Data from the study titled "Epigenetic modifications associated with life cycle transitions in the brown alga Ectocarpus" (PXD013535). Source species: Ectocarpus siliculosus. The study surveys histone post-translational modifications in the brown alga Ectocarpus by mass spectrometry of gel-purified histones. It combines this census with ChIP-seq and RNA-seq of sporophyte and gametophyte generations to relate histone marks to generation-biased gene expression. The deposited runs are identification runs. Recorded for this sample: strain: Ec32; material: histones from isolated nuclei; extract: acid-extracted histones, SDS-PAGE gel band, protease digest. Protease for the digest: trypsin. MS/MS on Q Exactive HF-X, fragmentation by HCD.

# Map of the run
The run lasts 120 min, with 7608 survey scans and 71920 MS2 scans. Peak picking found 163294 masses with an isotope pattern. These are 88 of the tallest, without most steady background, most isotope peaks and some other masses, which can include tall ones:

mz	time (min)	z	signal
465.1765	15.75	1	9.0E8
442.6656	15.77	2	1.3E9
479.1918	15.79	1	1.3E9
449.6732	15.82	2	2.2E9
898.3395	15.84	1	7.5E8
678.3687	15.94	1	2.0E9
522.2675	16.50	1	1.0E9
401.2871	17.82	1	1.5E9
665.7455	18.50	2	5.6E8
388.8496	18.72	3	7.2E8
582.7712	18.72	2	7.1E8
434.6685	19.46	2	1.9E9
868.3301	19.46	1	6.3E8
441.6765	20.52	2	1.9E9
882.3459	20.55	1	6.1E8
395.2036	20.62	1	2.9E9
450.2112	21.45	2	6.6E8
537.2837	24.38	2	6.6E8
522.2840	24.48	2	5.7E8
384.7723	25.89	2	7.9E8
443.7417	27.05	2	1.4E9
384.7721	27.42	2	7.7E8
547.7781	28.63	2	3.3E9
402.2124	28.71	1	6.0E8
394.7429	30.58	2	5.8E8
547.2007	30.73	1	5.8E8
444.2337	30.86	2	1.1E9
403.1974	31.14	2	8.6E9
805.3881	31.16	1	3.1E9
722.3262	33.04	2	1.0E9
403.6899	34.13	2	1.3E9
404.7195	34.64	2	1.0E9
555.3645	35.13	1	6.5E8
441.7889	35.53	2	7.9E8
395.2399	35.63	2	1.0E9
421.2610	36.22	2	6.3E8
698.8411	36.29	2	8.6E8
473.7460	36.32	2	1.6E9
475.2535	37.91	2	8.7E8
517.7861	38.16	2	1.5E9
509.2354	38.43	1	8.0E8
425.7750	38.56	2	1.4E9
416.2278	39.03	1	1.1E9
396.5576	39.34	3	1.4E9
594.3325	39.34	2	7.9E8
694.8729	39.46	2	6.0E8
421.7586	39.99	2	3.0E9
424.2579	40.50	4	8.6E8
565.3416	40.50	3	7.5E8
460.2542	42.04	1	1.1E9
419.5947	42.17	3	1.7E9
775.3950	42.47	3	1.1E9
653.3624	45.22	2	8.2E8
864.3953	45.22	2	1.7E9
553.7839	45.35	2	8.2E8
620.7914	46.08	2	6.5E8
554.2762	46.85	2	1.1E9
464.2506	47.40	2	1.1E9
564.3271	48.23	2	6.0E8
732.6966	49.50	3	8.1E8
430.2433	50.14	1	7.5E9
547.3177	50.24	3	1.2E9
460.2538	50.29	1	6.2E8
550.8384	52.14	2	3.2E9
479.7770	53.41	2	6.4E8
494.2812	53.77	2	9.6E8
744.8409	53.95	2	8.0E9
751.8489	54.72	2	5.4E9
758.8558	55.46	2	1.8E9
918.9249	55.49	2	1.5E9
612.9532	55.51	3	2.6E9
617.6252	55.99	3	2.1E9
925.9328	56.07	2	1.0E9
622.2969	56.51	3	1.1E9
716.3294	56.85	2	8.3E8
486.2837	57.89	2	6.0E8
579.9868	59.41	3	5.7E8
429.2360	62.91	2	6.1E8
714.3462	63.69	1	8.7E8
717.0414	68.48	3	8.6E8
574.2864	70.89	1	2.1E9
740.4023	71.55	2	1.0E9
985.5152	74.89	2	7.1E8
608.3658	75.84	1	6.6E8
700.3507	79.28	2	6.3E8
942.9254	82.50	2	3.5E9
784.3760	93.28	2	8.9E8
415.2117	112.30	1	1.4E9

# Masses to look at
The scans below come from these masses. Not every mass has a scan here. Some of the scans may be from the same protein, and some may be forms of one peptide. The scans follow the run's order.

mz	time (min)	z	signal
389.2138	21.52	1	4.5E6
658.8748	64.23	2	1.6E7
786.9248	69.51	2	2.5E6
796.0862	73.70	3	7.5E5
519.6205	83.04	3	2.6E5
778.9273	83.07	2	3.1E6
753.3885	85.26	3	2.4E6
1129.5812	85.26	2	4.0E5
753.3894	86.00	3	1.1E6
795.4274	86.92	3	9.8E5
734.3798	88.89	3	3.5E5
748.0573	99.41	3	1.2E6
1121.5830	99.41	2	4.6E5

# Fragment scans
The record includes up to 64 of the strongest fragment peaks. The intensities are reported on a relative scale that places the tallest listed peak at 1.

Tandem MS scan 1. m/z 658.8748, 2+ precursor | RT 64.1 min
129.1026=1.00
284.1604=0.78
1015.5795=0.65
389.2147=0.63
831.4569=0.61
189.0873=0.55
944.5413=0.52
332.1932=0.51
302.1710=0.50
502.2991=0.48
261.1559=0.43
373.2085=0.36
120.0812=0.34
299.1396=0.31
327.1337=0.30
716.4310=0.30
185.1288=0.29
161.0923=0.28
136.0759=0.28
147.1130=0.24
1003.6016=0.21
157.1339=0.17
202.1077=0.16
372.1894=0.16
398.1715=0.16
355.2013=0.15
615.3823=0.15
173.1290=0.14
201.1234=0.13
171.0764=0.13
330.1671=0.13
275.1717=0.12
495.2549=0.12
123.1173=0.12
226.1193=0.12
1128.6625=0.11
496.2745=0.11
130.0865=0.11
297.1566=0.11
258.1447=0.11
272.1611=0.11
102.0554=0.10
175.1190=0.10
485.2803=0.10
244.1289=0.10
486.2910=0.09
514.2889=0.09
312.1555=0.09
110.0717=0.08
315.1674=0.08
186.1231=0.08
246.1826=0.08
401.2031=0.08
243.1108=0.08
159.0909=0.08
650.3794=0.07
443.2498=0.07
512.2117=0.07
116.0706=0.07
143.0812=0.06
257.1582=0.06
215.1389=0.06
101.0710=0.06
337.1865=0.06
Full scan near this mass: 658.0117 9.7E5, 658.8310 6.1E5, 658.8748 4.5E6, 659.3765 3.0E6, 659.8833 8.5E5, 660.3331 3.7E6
Fragment matches:
147.11 → y1 +K
275.17 → y2 +Q
389.21 → y3 +N
502.30 → y4 +I
615.38 → y5 +I
716.43 → y6 +T
831.46 → y7 +D
944.54 → y8 +L
1015.58 → y9 +A
1128.66 → y10 +I
189.09 → b2 +TS
302.17 → b3 +I
373.21 → b4 +A
486.29 → b5 +L
129.10 → y1-H2O
130.09 → y1-NH3
258.14 → y2-NH3
372.19 → y3-NH3
171.08 → b2-H2O
284.16 → b3-H2O
355.20 → b4-H2O
161.09 → a2
157.13 → int IA-CO
173.13 → int SI-CO
185.13 → int IA
201.12 → int SI
215.14 → int TI
243.11 → int NQ
272.16 → int SIA
312.16 → int LDT-H2O
330.17 → int LDT
401.20 → int ALDT
443.25 → int LDTI
101.07 → Imm-Q
Proposed peptides: {"TSIALDTIINQK": "99%"}
From: ATP synthase subunit alpha, chloroplastic (atpA, D1J797)

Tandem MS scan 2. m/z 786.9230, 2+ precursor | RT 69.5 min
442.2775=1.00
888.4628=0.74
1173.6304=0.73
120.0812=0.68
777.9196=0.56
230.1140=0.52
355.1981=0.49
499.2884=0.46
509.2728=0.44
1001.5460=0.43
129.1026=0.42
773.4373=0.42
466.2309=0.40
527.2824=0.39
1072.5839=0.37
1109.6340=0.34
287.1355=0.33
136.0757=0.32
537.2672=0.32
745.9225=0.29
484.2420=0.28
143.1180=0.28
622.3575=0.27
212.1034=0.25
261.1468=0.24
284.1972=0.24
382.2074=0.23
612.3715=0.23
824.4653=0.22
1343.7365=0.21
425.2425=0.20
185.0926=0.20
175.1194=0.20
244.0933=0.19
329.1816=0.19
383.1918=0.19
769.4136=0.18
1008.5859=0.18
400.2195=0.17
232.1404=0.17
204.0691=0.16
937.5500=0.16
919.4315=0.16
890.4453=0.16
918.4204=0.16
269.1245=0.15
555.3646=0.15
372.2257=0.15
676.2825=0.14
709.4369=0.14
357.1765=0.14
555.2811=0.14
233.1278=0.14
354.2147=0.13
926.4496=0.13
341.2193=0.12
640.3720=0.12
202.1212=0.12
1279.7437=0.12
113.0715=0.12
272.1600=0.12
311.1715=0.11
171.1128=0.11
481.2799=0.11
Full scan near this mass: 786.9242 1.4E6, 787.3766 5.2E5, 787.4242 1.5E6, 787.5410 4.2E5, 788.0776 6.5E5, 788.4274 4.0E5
Fragment matches:
175.12 → y1 +R
232.14 → y2 +G
442.28 → y4 +PI
555.36 → y5 +I
773.44 → y7 +AM[+15.9949]
888.46 → y8 +D
1001.55 → y9 +I
1072.58 → y10 +A
1173.63 → y11 +T
1343.74 → y13 +GI
230.11 → b2 +QT
287.14 → b3 +G
400.22 → b4 +I
709.44 → y7-CH4SO
824.47 → y8-CH4SO
937.55 → y9-CH4SO
1008.59 → y10-CH4SO
1109.63 → y11-CH4SO
1279.74 → y13-CH4SO
212.10 → b2-H2O
269.12 → b3-H2O
382.21 → b4-H2O
383.19 → b4-NH3
484.24 → b5-NH3
555.28 → b6-NH3
202.12 → a2
372.23 → a4
777.92 → prec-H2O²⁺
143.12 → int GI-CO
171.11 → int GI
272.16 → int TGI
Proposed peptides: {"QTGITAIDAM[+15.9949]IPIGR": "99%"}
From: ATP synthase subunit alpha, chloroplastic (atpA, D1J797)

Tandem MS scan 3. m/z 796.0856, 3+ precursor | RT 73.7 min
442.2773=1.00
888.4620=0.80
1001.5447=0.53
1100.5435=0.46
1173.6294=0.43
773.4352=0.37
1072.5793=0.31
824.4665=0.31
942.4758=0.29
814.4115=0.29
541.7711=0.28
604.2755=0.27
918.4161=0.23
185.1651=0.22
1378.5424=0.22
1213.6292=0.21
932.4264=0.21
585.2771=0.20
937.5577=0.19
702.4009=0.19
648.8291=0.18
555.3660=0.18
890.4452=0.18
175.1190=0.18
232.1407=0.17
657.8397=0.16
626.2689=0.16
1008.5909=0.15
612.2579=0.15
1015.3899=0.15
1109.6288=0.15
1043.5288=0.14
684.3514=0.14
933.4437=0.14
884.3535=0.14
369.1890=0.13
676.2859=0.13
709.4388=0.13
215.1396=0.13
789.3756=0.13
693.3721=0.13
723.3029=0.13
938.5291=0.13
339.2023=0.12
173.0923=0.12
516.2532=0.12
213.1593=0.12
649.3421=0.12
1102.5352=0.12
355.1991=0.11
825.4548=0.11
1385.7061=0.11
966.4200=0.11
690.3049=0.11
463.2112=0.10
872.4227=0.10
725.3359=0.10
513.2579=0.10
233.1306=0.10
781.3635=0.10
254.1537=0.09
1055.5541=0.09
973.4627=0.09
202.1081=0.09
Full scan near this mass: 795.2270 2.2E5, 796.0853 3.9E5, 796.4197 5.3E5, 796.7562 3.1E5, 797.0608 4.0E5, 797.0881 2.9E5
Compared with scan 2, this peptide measures about 813.40 Da heavier. The peaks in common include scan 2's y2, y4, y5, y7, y8, y9, y10 and y11. Moved by the same mass: that scan's b2 to 1043.53 (b9 here), b3 to 1100.54 (b10 here), b4 to 1213.63 (b11 here).
Fragment matches:
175.12 → y1 +R
232.14 → y2 +G
442.28 → y4 +PI
555.37 → y5 +I
702.40 → y6 +M[+15.9949]
773.44 → y7 +A
888.46 → y8 +D
1001.54 → y9 +I
1072.58 → y10 +A
1173.63 → y11 +T
604.28 → b5
814.41 → b7 +PL
942.48 → b8 +Q
1043.53 → b9 +T
1100.54 → b10 +G
1213.63 → b11 +I
657.84 → b12²⁺ +T
1385.71 → b13 +A
709.44 → y7-CH4SO
824.47 → y8-CH4SO
1008.59 → y10-CH4SO
1055.55 → y10-NH3
1109.63 → y11-CH4SO
513.26 → b9-H2O²⁺
541.77 → b10-H2O²⁺
648.83 → b12-H2O²⁺
684.35 → b13-H2O²⁺
173.09 → int TA
215.14 → int IT
339.20 → int PLQ
Proposed peptides: {"KSVC[+57.0215]EPLQTGITAIDAM[+15.9949]IPIGR": "99%"}
From: ATP synthase subunit alpha, chloroplastic (atpA, D1J797)

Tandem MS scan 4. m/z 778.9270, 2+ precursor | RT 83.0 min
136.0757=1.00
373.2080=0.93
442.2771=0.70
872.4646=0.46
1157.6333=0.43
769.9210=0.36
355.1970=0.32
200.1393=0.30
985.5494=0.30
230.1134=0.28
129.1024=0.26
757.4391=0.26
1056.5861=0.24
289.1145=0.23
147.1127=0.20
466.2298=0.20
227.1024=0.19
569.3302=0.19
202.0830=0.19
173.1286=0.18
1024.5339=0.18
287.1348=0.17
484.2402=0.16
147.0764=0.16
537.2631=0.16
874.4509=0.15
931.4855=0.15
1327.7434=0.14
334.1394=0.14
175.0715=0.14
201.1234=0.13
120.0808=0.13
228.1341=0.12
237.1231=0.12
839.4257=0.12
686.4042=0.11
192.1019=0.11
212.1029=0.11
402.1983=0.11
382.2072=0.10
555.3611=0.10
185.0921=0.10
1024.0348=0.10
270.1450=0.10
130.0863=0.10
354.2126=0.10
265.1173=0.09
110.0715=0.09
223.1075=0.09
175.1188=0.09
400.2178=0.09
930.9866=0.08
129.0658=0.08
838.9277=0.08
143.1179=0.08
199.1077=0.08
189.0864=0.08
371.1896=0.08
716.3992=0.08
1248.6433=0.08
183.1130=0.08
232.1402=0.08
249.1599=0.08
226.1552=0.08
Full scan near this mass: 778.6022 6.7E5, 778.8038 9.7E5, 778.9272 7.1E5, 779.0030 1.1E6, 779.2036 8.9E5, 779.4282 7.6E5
Against scan 2, this peptide measures about 15.99 Da lighter. The peaks in common include scan 2's b2, b3, b4, y1, y2, y4 and y5. Shifted by that mass: scan 2's y7 to 757.44, y8 to 872.46, y9 to 985.55, y10 to 1056.59, y11 to 1157.63.
Fragment matches:
175.12 → y1 +R
232.14 → y2 +G
442.28 → y4 +PI
555.36 → y5 +I
686.40 → y6 +M
757.44 → y7 +A
872.46 → y8 +D
985.55 → y9 +I
1056.59 → y10 +A
1157.63 → y11 +T
1327.74 → y13 +GI
230.11 → b2 +QT
287.13 → b3 +G
400.22 → b4 +I
212.10 → b2-H2O
382.21 → b4-H2O
484.24 → b5-NH3
769.92 → prec-H2O²⁺
371.19 → int AIDA
373.21 → int TGIT
Proposed peptides: {"QTGITAIDAMIPIGR": "99%"}
From: ATP synthase subunit alpha, chloroplastic (atpA, D1J797)

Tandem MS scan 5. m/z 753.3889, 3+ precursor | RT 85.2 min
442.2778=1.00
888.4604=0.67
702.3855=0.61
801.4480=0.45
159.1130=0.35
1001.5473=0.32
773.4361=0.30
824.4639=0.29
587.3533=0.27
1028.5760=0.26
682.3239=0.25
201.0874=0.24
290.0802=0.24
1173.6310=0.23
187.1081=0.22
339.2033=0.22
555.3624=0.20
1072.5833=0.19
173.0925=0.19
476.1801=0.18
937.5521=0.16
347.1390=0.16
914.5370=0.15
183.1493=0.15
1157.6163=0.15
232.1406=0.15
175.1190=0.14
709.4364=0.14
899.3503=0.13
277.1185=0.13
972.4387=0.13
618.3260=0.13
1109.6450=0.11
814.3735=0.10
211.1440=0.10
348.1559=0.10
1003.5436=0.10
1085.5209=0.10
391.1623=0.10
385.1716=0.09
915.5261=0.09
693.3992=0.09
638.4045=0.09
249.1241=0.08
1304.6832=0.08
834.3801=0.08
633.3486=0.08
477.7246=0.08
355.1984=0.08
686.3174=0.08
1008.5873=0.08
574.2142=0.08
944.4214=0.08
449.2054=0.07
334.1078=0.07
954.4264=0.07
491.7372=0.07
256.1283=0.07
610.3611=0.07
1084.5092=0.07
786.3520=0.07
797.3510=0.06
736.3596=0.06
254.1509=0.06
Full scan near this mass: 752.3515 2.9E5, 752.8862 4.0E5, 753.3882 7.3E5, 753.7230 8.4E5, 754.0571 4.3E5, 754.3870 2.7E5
Compared with scan 3, this peptide measures about 128.09 Da lighter. Shared peaks include that scan's y2, y4, y5, y7, y8, y9, y10 and y11. Shifted by that mass: scan 3's b5 to 476.18 (b4 here), b7 to 686.32 (b6 here), b8 to 814.37 (b7 here), b10 to 972.44 (b9 here), b11 to 1085.52 (b10 here).
Fragment matches:
175.12 → y1 +R
232.14 → y2 +G
442.28 → y4 +PI
555.36 → y5 +I
773.44 → y7 +AM[+15.9949]
888.46 → y8 +D
1001.55 → y9 +I
1072.58 → y10 +A
1173.63 → y11 +T
187.11 → b2 +SV
347.14 → b3 +C[+57.0215]
476.18 → b4 +E
686.32 → b6 +PL
814.37 → b7 +Q
972.44 → b9 +TG
1085.52 → b10 +I
709.44 → y7-CH4SO
824.46 → y8-CH4SO
937.55 → y9-CH4SO
1008.59 → y10-CH4SO
797.35 → b7-NH3
159.11 → a2
173.09 → int TA
183.15 → int PL-CO
211.14 → int PL
290.08 → int C[+57.0215]E
334.11 → int DAM[+15.9949]
339.20 → int PLQ
Proposed peptides: {"SVC[+57.0215]EPLQTGITAIDAM[+15.9949]IPIGR": "99%"}
From: ATP synthase subunit alpha, chloroplastic (atpA, D1J797)
Probably mixed in: AEFENLVDGLIER (2+, m/z 752.89): b2 201.09, b3 348.16, y5 587.35, y7 801.45, y8 914.54, y9 1028.58, y10 1157.62, y11 1304.68

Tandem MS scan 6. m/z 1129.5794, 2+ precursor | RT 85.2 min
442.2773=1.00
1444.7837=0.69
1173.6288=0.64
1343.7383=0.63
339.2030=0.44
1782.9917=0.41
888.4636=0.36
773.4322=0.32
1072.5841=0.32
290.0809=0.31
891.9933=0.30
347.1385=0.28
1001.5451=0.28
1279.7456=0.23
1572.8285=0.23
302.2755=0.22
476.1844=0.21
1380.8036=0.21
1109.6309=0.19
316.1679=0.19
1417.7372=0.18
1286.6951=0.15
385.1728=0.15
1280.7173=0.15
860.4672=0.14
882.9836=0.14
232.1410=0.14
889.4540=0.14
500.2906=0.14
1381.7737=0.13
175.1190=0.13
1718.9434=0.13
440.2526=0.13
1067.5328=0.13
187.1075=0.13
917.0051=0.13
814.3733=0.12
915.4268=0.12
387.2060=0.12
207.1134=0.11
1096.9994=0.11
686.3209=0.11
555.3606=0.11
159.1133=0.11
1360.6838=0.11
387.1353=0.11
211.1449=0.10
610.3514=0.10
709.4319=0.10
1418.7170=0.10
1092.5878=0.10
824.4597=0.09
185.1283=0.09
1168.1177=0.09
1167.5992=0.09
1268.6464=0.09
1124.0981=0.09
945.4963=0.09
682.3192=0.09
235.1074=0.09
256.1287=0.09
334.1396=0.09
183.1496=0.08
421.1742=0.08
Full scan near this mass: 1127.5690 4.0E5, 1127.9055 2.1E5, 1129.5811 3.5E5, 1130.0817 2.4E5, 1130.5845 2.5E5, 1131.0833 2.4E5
Same neutral mass as scan 5, in a different charge state and at about the same time. The peaks in common include scan 5's y2, y4, y5, y7, y8, y9, y10 and y11.
Fragment matches:
175.12 → y1 +R
232.14 → y2 +G
442.28 → y4 +PI
555.36 → y5 +I
773.43 → y7 +AM[+15.9949]
888.46 → y8 +D
1001.55 → y9 +I
1072.58 → y10 +A
1173.63 → y11 +T
1343.74 → y13 +GI
1444.78 → y14 +T
1572.83 → y15 +Q
1782.99 → y17 +PL
891.99 → y17²⁺
187.11 → b2 +SV
347.14 → b3 +C[+57.0215]
476.18 → b4 +E
686.32 → b6 +PL
814.37 → b7 +Q
915.43 → b8 +T
709.43 → y7-CH4SO
824.46 → y8-CH4SO
1109.63 → y11-CH4SO
1279.75 → y13-CH4SO
882.98 → y17-H2O²⁺
1067.53 → b10-H2O
159.11 → a2
183.15 → int PL-CO
185.13 → int AI
211.14 → int PL
290.08 → int C[+57.0215]E
339.20 → int PLQ
387.14 → int C[+57.0215]EP
440.25 → int PLQT
Proposed peptides: {"SVC[+57.0215]EPLQTGITAIDAM[+15.9949]IPIGR": "99%"}
From: ATP synthase subunit alpha, chloroplastic (atpA, D1J797)

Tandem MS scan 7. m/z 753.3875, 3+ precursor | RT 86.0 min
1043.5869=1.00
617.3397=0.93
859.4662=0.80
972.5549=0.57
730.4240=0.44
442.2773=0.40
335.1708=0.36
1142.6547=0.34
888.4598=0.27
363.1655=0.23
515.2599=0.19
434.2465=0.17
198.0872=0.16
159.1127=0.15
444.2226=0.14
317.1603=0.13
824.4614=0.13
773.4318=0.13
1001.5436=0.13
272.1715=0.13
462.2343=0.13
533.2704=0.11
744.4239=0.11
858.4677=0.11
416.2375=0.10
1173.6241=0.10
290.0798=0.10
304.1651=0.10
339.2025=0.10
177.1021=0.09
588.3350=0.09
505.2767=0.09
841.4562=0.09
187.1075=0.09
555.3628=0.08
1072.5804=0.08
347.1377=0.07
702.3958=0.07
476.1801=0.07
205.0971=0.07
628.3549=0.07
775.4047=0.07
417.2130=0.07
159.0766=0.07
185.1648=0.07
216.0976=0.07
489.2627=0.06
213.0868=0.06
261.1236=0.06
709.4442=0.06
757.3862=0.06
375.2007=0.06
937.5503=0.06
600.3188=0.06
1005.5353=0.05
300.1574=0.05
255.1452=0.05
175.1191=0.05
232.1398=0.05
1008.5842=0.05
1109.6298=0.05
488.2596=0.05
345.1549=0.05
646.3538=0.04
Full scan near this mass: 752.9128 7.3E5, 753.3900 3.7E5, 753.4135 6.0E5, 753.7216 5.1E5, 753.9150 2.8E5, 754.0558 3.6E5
Same neutral mass as scan 6, in a different charge state. Shared peaks include scan 6's y2, y4, y5, y7, y8, y9, y10 and y11.
Fragment matches:
175.12 → y1 +R
232.14 → y2 +G
442.28 → y4 +PI
555.36 → y5 +I
702.40 → y6 +M[+15.9949]
773.43 → y7 +A
888.46 → y8 +D
1001.54 → y9 +I
1072.58 → y10 +A
1173.62 → y11 +T
187.11 → b2 +SV
347.14 → b3 +C[+57.0215]
476.18 → b4 +E
824.46 → y8-CH4SO
937.55 → y9-CH4SO
1008.58 → y10-CH4SO
1109.63 → y11-CH4SO
159.11 → a2
Proposed peptides: {"SVC[+57.0215]EPLQTGITAIDAM[+15.9949]IPIGR": "99%"}
From: ATP synthase subunit alpha, chloroplastic (atpA, D1J797)
Probably mixed in: GTGFVAIEIPFTPR (2+, m/z 752.91): b2 159.08, b3 216.10, y2 272.17, b4 363.17, b5 462.23, b6 533.27, y5 617.34, b7 646.35, y6 730.42, y7 859.47, y8 972.55, y9 1043.59, y10 1142.65

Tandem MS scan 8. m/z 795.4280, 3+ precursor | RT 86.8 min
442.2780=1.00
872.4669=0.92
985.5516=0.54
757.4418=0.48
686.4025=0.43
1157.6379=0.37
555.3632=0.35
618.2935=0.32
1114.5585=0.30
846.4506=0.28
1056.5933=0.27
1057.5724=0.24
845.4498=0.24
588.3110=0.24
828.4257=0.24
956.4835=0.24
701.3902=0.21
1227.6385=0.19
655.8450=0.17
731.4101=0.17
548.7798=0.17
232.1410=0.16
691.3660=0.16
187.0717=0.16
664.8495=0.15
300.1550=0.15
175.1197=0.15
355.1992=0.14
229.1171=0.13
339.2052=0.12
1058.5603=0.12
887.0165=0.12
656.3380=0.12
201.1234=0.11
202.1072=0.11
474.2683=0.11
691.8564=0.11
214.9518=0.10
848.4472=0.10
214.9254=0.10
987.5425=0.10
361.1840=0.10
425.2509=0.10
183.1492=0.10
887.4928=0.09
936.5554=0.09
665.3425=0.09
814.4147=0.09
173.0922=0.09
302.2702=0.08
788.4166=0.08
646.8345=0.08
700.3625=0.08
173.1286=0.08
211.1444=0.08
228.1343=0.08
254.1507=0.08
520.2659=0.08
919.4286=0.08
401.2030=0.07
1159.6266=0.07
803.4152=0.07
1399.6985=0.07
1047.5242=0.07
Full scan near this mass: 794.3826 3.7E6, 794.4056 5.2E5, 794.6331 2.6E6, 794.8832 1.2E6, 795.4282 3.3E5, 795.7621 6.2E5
Relative to scan 3, this peptide measures about 1.97 Da lighter. Recurring here: scan 3's y1, y2, y4 and y5.
Fragment matches:
175.12 → y1 +R
232.14 → y2 +G
442.28 → y4 +PI
555.36 → y5 +I
686.40 → y6 +M
757.44 → y7 +A
872.47 → y8 +D
985.55 → y9 +I
1056.59 → y10 +A
1157.64 → y11 +T
618.29 → b5
828.43 → b7 +PL
956.48 → b8 +Q
1114.56 → b10 +TG
1227.64 → b11 +I
664.85 → b12²⁺ +T
700.36 → b13²⁺ +A
814.41 → b15²⁺ +ID
425.25 → y4-NH3
520.27 → b9-H2O²⁺
548.78 → b10-H2O²⁺
655.85 → b12-H2O²⁺
656.34 → b12-NH3²⁺
691.37 → b13-H2O²⁺
691.86 → b13-NH3²⁺
173.09 → int TA
183.15 → int PL-CO
201.12 → int ID-CO
211.14 → int PL
229.12 → int ID
339.21 → int PLQ
401.20 → int TAID
Proposed peptides: {"K[+14.0157]SVC[+57.0215]EPLQTGITAIDAMIPIGR": "99%"}
From: ATP synthase subunit alpha, chloroplastic (atpA, D1J797)
Probably mixed in: DALNGEGPTFTIDVSDHSLSDGVGSLNLEGR (4+, m/z 793.88): b2 187.07, b3 300.16, y3 361.18, y4 474.27, y5 588.31, y6 701.39, y8 845.45

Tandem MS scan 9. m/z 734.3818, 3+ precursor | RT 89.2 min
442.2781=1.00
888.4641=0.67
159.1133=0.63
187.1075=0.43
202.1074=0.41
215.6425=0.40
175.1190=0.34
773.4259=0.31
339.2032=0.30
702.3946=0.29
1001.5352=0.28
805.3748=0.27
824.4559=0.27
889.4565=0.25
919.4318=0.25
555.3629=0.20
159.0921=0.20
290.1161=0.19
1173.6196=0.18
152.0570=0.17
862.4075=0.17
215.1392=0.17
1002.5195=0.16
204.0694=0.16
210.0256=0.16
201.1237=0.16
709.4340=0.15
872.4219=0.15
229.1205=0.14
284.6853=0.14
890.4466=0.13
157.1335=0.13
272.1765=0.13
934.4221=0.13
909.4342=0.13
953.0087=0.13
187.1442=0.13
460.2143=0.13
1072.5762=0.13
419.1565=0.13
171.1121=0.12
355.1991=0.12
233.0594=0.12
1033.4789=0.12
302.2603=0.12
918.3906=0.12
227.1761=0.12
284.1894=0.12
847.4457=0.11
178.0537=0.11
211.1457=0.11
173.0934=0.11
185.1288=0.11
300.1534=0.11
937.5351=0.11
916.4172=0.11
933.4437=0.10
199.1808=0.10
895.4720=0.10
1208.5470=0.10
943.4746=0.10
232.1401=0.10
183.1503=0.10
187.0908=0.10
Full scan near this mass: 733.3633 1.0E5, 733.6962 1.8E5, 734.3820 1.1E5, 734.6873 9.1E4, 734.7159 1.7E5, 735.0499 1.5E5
Against scan 7, the neutral mass is about 57.02 Da lighter. The peaks in common include that scan's y4, y5, y6, y7, y8, y9, y10 and y11. Shifted by that mass: that scan's b3 to 290.12, b4 to 419.16.
Fragment matches:
175.12 → y1 +R
232.14 → y2 +G
442.28 → y4 +PI
555.36 → y5 +I
702.39 → y6 +M[+15.9949]
773.43 → y7 +A
888.46 → y8 +D
1001.54 → y9 +I
1072.58 → y10 +A
1173.62 → y11 +T
187.11 → b2 +SV
290.12 → b3 +C
419.16 → b4 +E
709.43 → y7-CH4SO
824.46 → y8-CH4SO
159.11 → a2
300.15 → int AID
339.20 → int PLQ
Proposed peptides: {"SVCEPLQTGITAIDAM[+15.9949]IPIGR": "99%"}
From: ATP synthase subunit alpha, chloroplastic (atpA, D1J797)

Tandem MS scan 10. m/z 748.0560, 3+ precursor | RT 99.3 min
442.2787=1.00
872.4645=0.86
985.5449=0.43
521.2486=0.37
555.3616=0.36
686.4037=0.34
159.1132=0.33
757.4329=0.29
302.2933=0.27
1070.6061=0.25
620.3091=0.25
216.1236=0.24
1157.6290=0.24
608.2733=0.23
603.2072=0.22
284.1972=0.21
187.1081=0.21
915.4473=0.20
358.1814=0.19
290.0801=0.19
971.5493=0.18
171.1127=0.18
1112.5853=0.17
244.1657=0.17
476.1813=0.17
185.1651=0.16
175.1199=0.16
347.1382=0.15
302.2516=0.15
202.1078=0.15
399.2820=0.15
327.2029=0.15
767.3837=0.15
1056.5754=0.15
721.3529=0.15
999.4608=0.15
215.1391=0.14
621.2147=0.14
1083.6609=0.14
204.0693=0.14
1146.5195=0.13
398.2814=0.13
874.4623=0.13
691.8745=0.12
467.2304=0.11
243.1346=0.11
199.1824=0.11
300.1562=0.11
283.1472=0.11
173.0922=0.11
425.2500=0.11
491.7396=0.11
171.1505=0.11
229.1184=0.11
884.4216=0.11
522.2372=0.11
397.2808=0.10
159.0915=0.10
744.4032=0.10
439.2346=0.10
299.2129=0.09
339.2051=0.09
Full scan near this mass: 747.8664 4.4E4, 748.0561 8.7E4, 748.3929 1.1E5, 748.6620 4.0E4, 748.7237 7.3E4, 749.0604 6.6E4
Relative to scan 7, the neutral mass is about 15.99 Da lighter. The peaks in common include that scan's b2, b3, b4, y1, y4 and y5. Moved by the same mass: that scan's y6 to 686.40, y7 to 757.43, y8 to 872.46, y9 to 985.54, y10 to 1056.58.
Fragment matches:
175.12 → y1 +R
442.28 → y4 +PIG
555.36 → y5 +I
686.40 → y6 +M
757.43 → y7 +A
872.46 → y8 +D
985.54 → y9 +I
1056.58 → y10 +A
1157.63 → y11 +T
187.11 → b2 +SV
347.14 → b3 +C[+57.0215]
476.18 → b4 +E
425.25 → y4-NH3
159.11 → a2
300.16 → int AID
339.21 → int PLQ
Proposed peptides: {"SVC[+57.0215]EPLQTGITAIDAMIPIGR": "99%"}
From: ATP synthase subunit alpha, chloroplastic (atpA, D1J797)

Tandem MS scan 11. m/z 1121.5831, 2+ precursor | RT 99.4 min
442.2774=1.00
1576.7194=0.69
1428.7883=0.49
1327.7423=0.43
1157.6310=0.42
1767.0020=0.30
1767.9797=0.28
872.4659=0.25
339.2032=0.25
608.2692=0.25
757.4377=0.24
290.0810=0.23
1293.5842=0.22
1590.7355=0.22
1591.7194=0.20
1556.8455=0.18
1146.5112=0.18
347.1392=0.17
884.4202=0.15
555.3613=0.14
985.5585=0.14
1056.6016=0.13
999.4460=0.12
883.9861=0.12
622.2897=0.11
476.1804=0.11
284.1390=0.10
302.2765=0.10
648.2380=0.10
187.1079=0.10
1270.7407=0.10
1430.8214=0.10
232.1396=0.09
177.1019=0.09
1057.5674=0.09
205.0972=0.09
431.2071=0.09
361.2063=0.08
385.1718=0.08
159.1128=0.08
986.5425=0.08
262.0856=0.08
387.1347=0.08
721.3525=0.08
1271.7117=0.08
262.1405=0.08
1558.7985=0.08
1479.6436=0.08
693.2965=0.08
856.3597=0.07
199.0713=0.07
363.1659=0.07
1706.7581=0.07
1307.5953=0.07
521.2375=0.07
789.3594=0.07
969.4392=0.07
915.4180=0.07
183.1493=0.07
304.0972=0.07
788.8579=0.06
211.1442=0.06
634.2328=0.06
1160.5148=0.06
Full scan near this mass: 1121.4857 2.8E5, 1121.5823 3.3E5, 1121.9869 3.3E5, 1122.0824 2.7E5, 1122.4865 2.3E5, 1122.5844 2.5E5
Same neutral mass as scan 10, at another charge and at about the same time. Shared peaks include that scan's b3, b4, y4, y5, y7, y8, y9 and y11.
Fragment matches:
232.14 → y2 +GR
442.28 → y4 +PI
555.36 → y5 +I
757.44 → y7 +AM
872.47 → y8 +D
985.56 → y9 +I
1157.63 → y11 +TA
1327.74 → y13 +GI
1428.79 → y14 +T
1556.85 → y15 +Q
1767.00 → y17 +PL
883.99 → y17²⁺
187.11 → b2 +SV
347.14 → b3 +C[+57.0215]
476.18 → b4 +E
915.42 → b8
159.11 → a2
183.15 → int PL-CO
211.14 → int PL
262.09 → int C[+57.0215]E-CO
290.08 → int C[+57.0215]E
339.20 → int PLQ
387.13 → int C[+57.0215]EP
Proposed peptides: {"SVC[+57.0215]EPLQTGITAIDAMIPIGR": "99%"}
From: ATP synthase subunit alpha, chloroplastic (atpA, D1J797)

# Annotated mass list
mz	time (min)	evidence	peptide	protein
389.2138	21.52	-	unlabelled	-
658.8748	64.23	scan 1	TSIALDTIINQK	atpA
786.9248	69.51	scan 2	QTGITAIDAM[+15.9949]IPIGR	atpA
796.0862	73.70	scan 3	KSVC[+57.0215]EPLQTGITAIDAM[+15.9949]IPIGR	atpA
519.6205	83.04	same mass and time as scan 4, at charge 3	QTGITAIDAMIPIGR	atpA
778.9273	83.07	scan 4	QTGITAIDAMIPIGR	atpA
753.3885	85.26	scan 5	SVC[+57.0215]EPLQTGITAIDAM[+15.9949]IPIGR	atpA
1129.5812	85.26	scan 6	SVC[+57.0215]EPLQTGITAIDAM[+15.9949]IPIGR	atpA
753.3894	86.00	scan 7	SVC[+57.0215]EPLQTGITAIDAM[+15.9949]IPIGR	atpA
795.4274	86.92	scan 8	K[+14.0157]SVC[+57.0215]EPLQTGITAIDAMIPIGR	atpA
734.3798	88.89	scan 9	SVCEPLQTGITAIDAM[+15.9949]IPIGR	atpA
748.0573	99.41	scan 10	SVC[+57.0215]EPLQTGITAIDAMIPIGR	atpA
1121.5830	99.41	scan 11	SVC[+57.0215]EPLQTGITAIDAMIPIGR	atpA

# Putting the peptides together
- Scans 1, 2, 3, 4, 5, 6, 7, 8, 9, 10 and 11: 4 peptides of ATP synthase subunit alpha, chloroplastic (atpA, D1J797). These scans cover residues 139-160 and 175-186 of its 501 residues.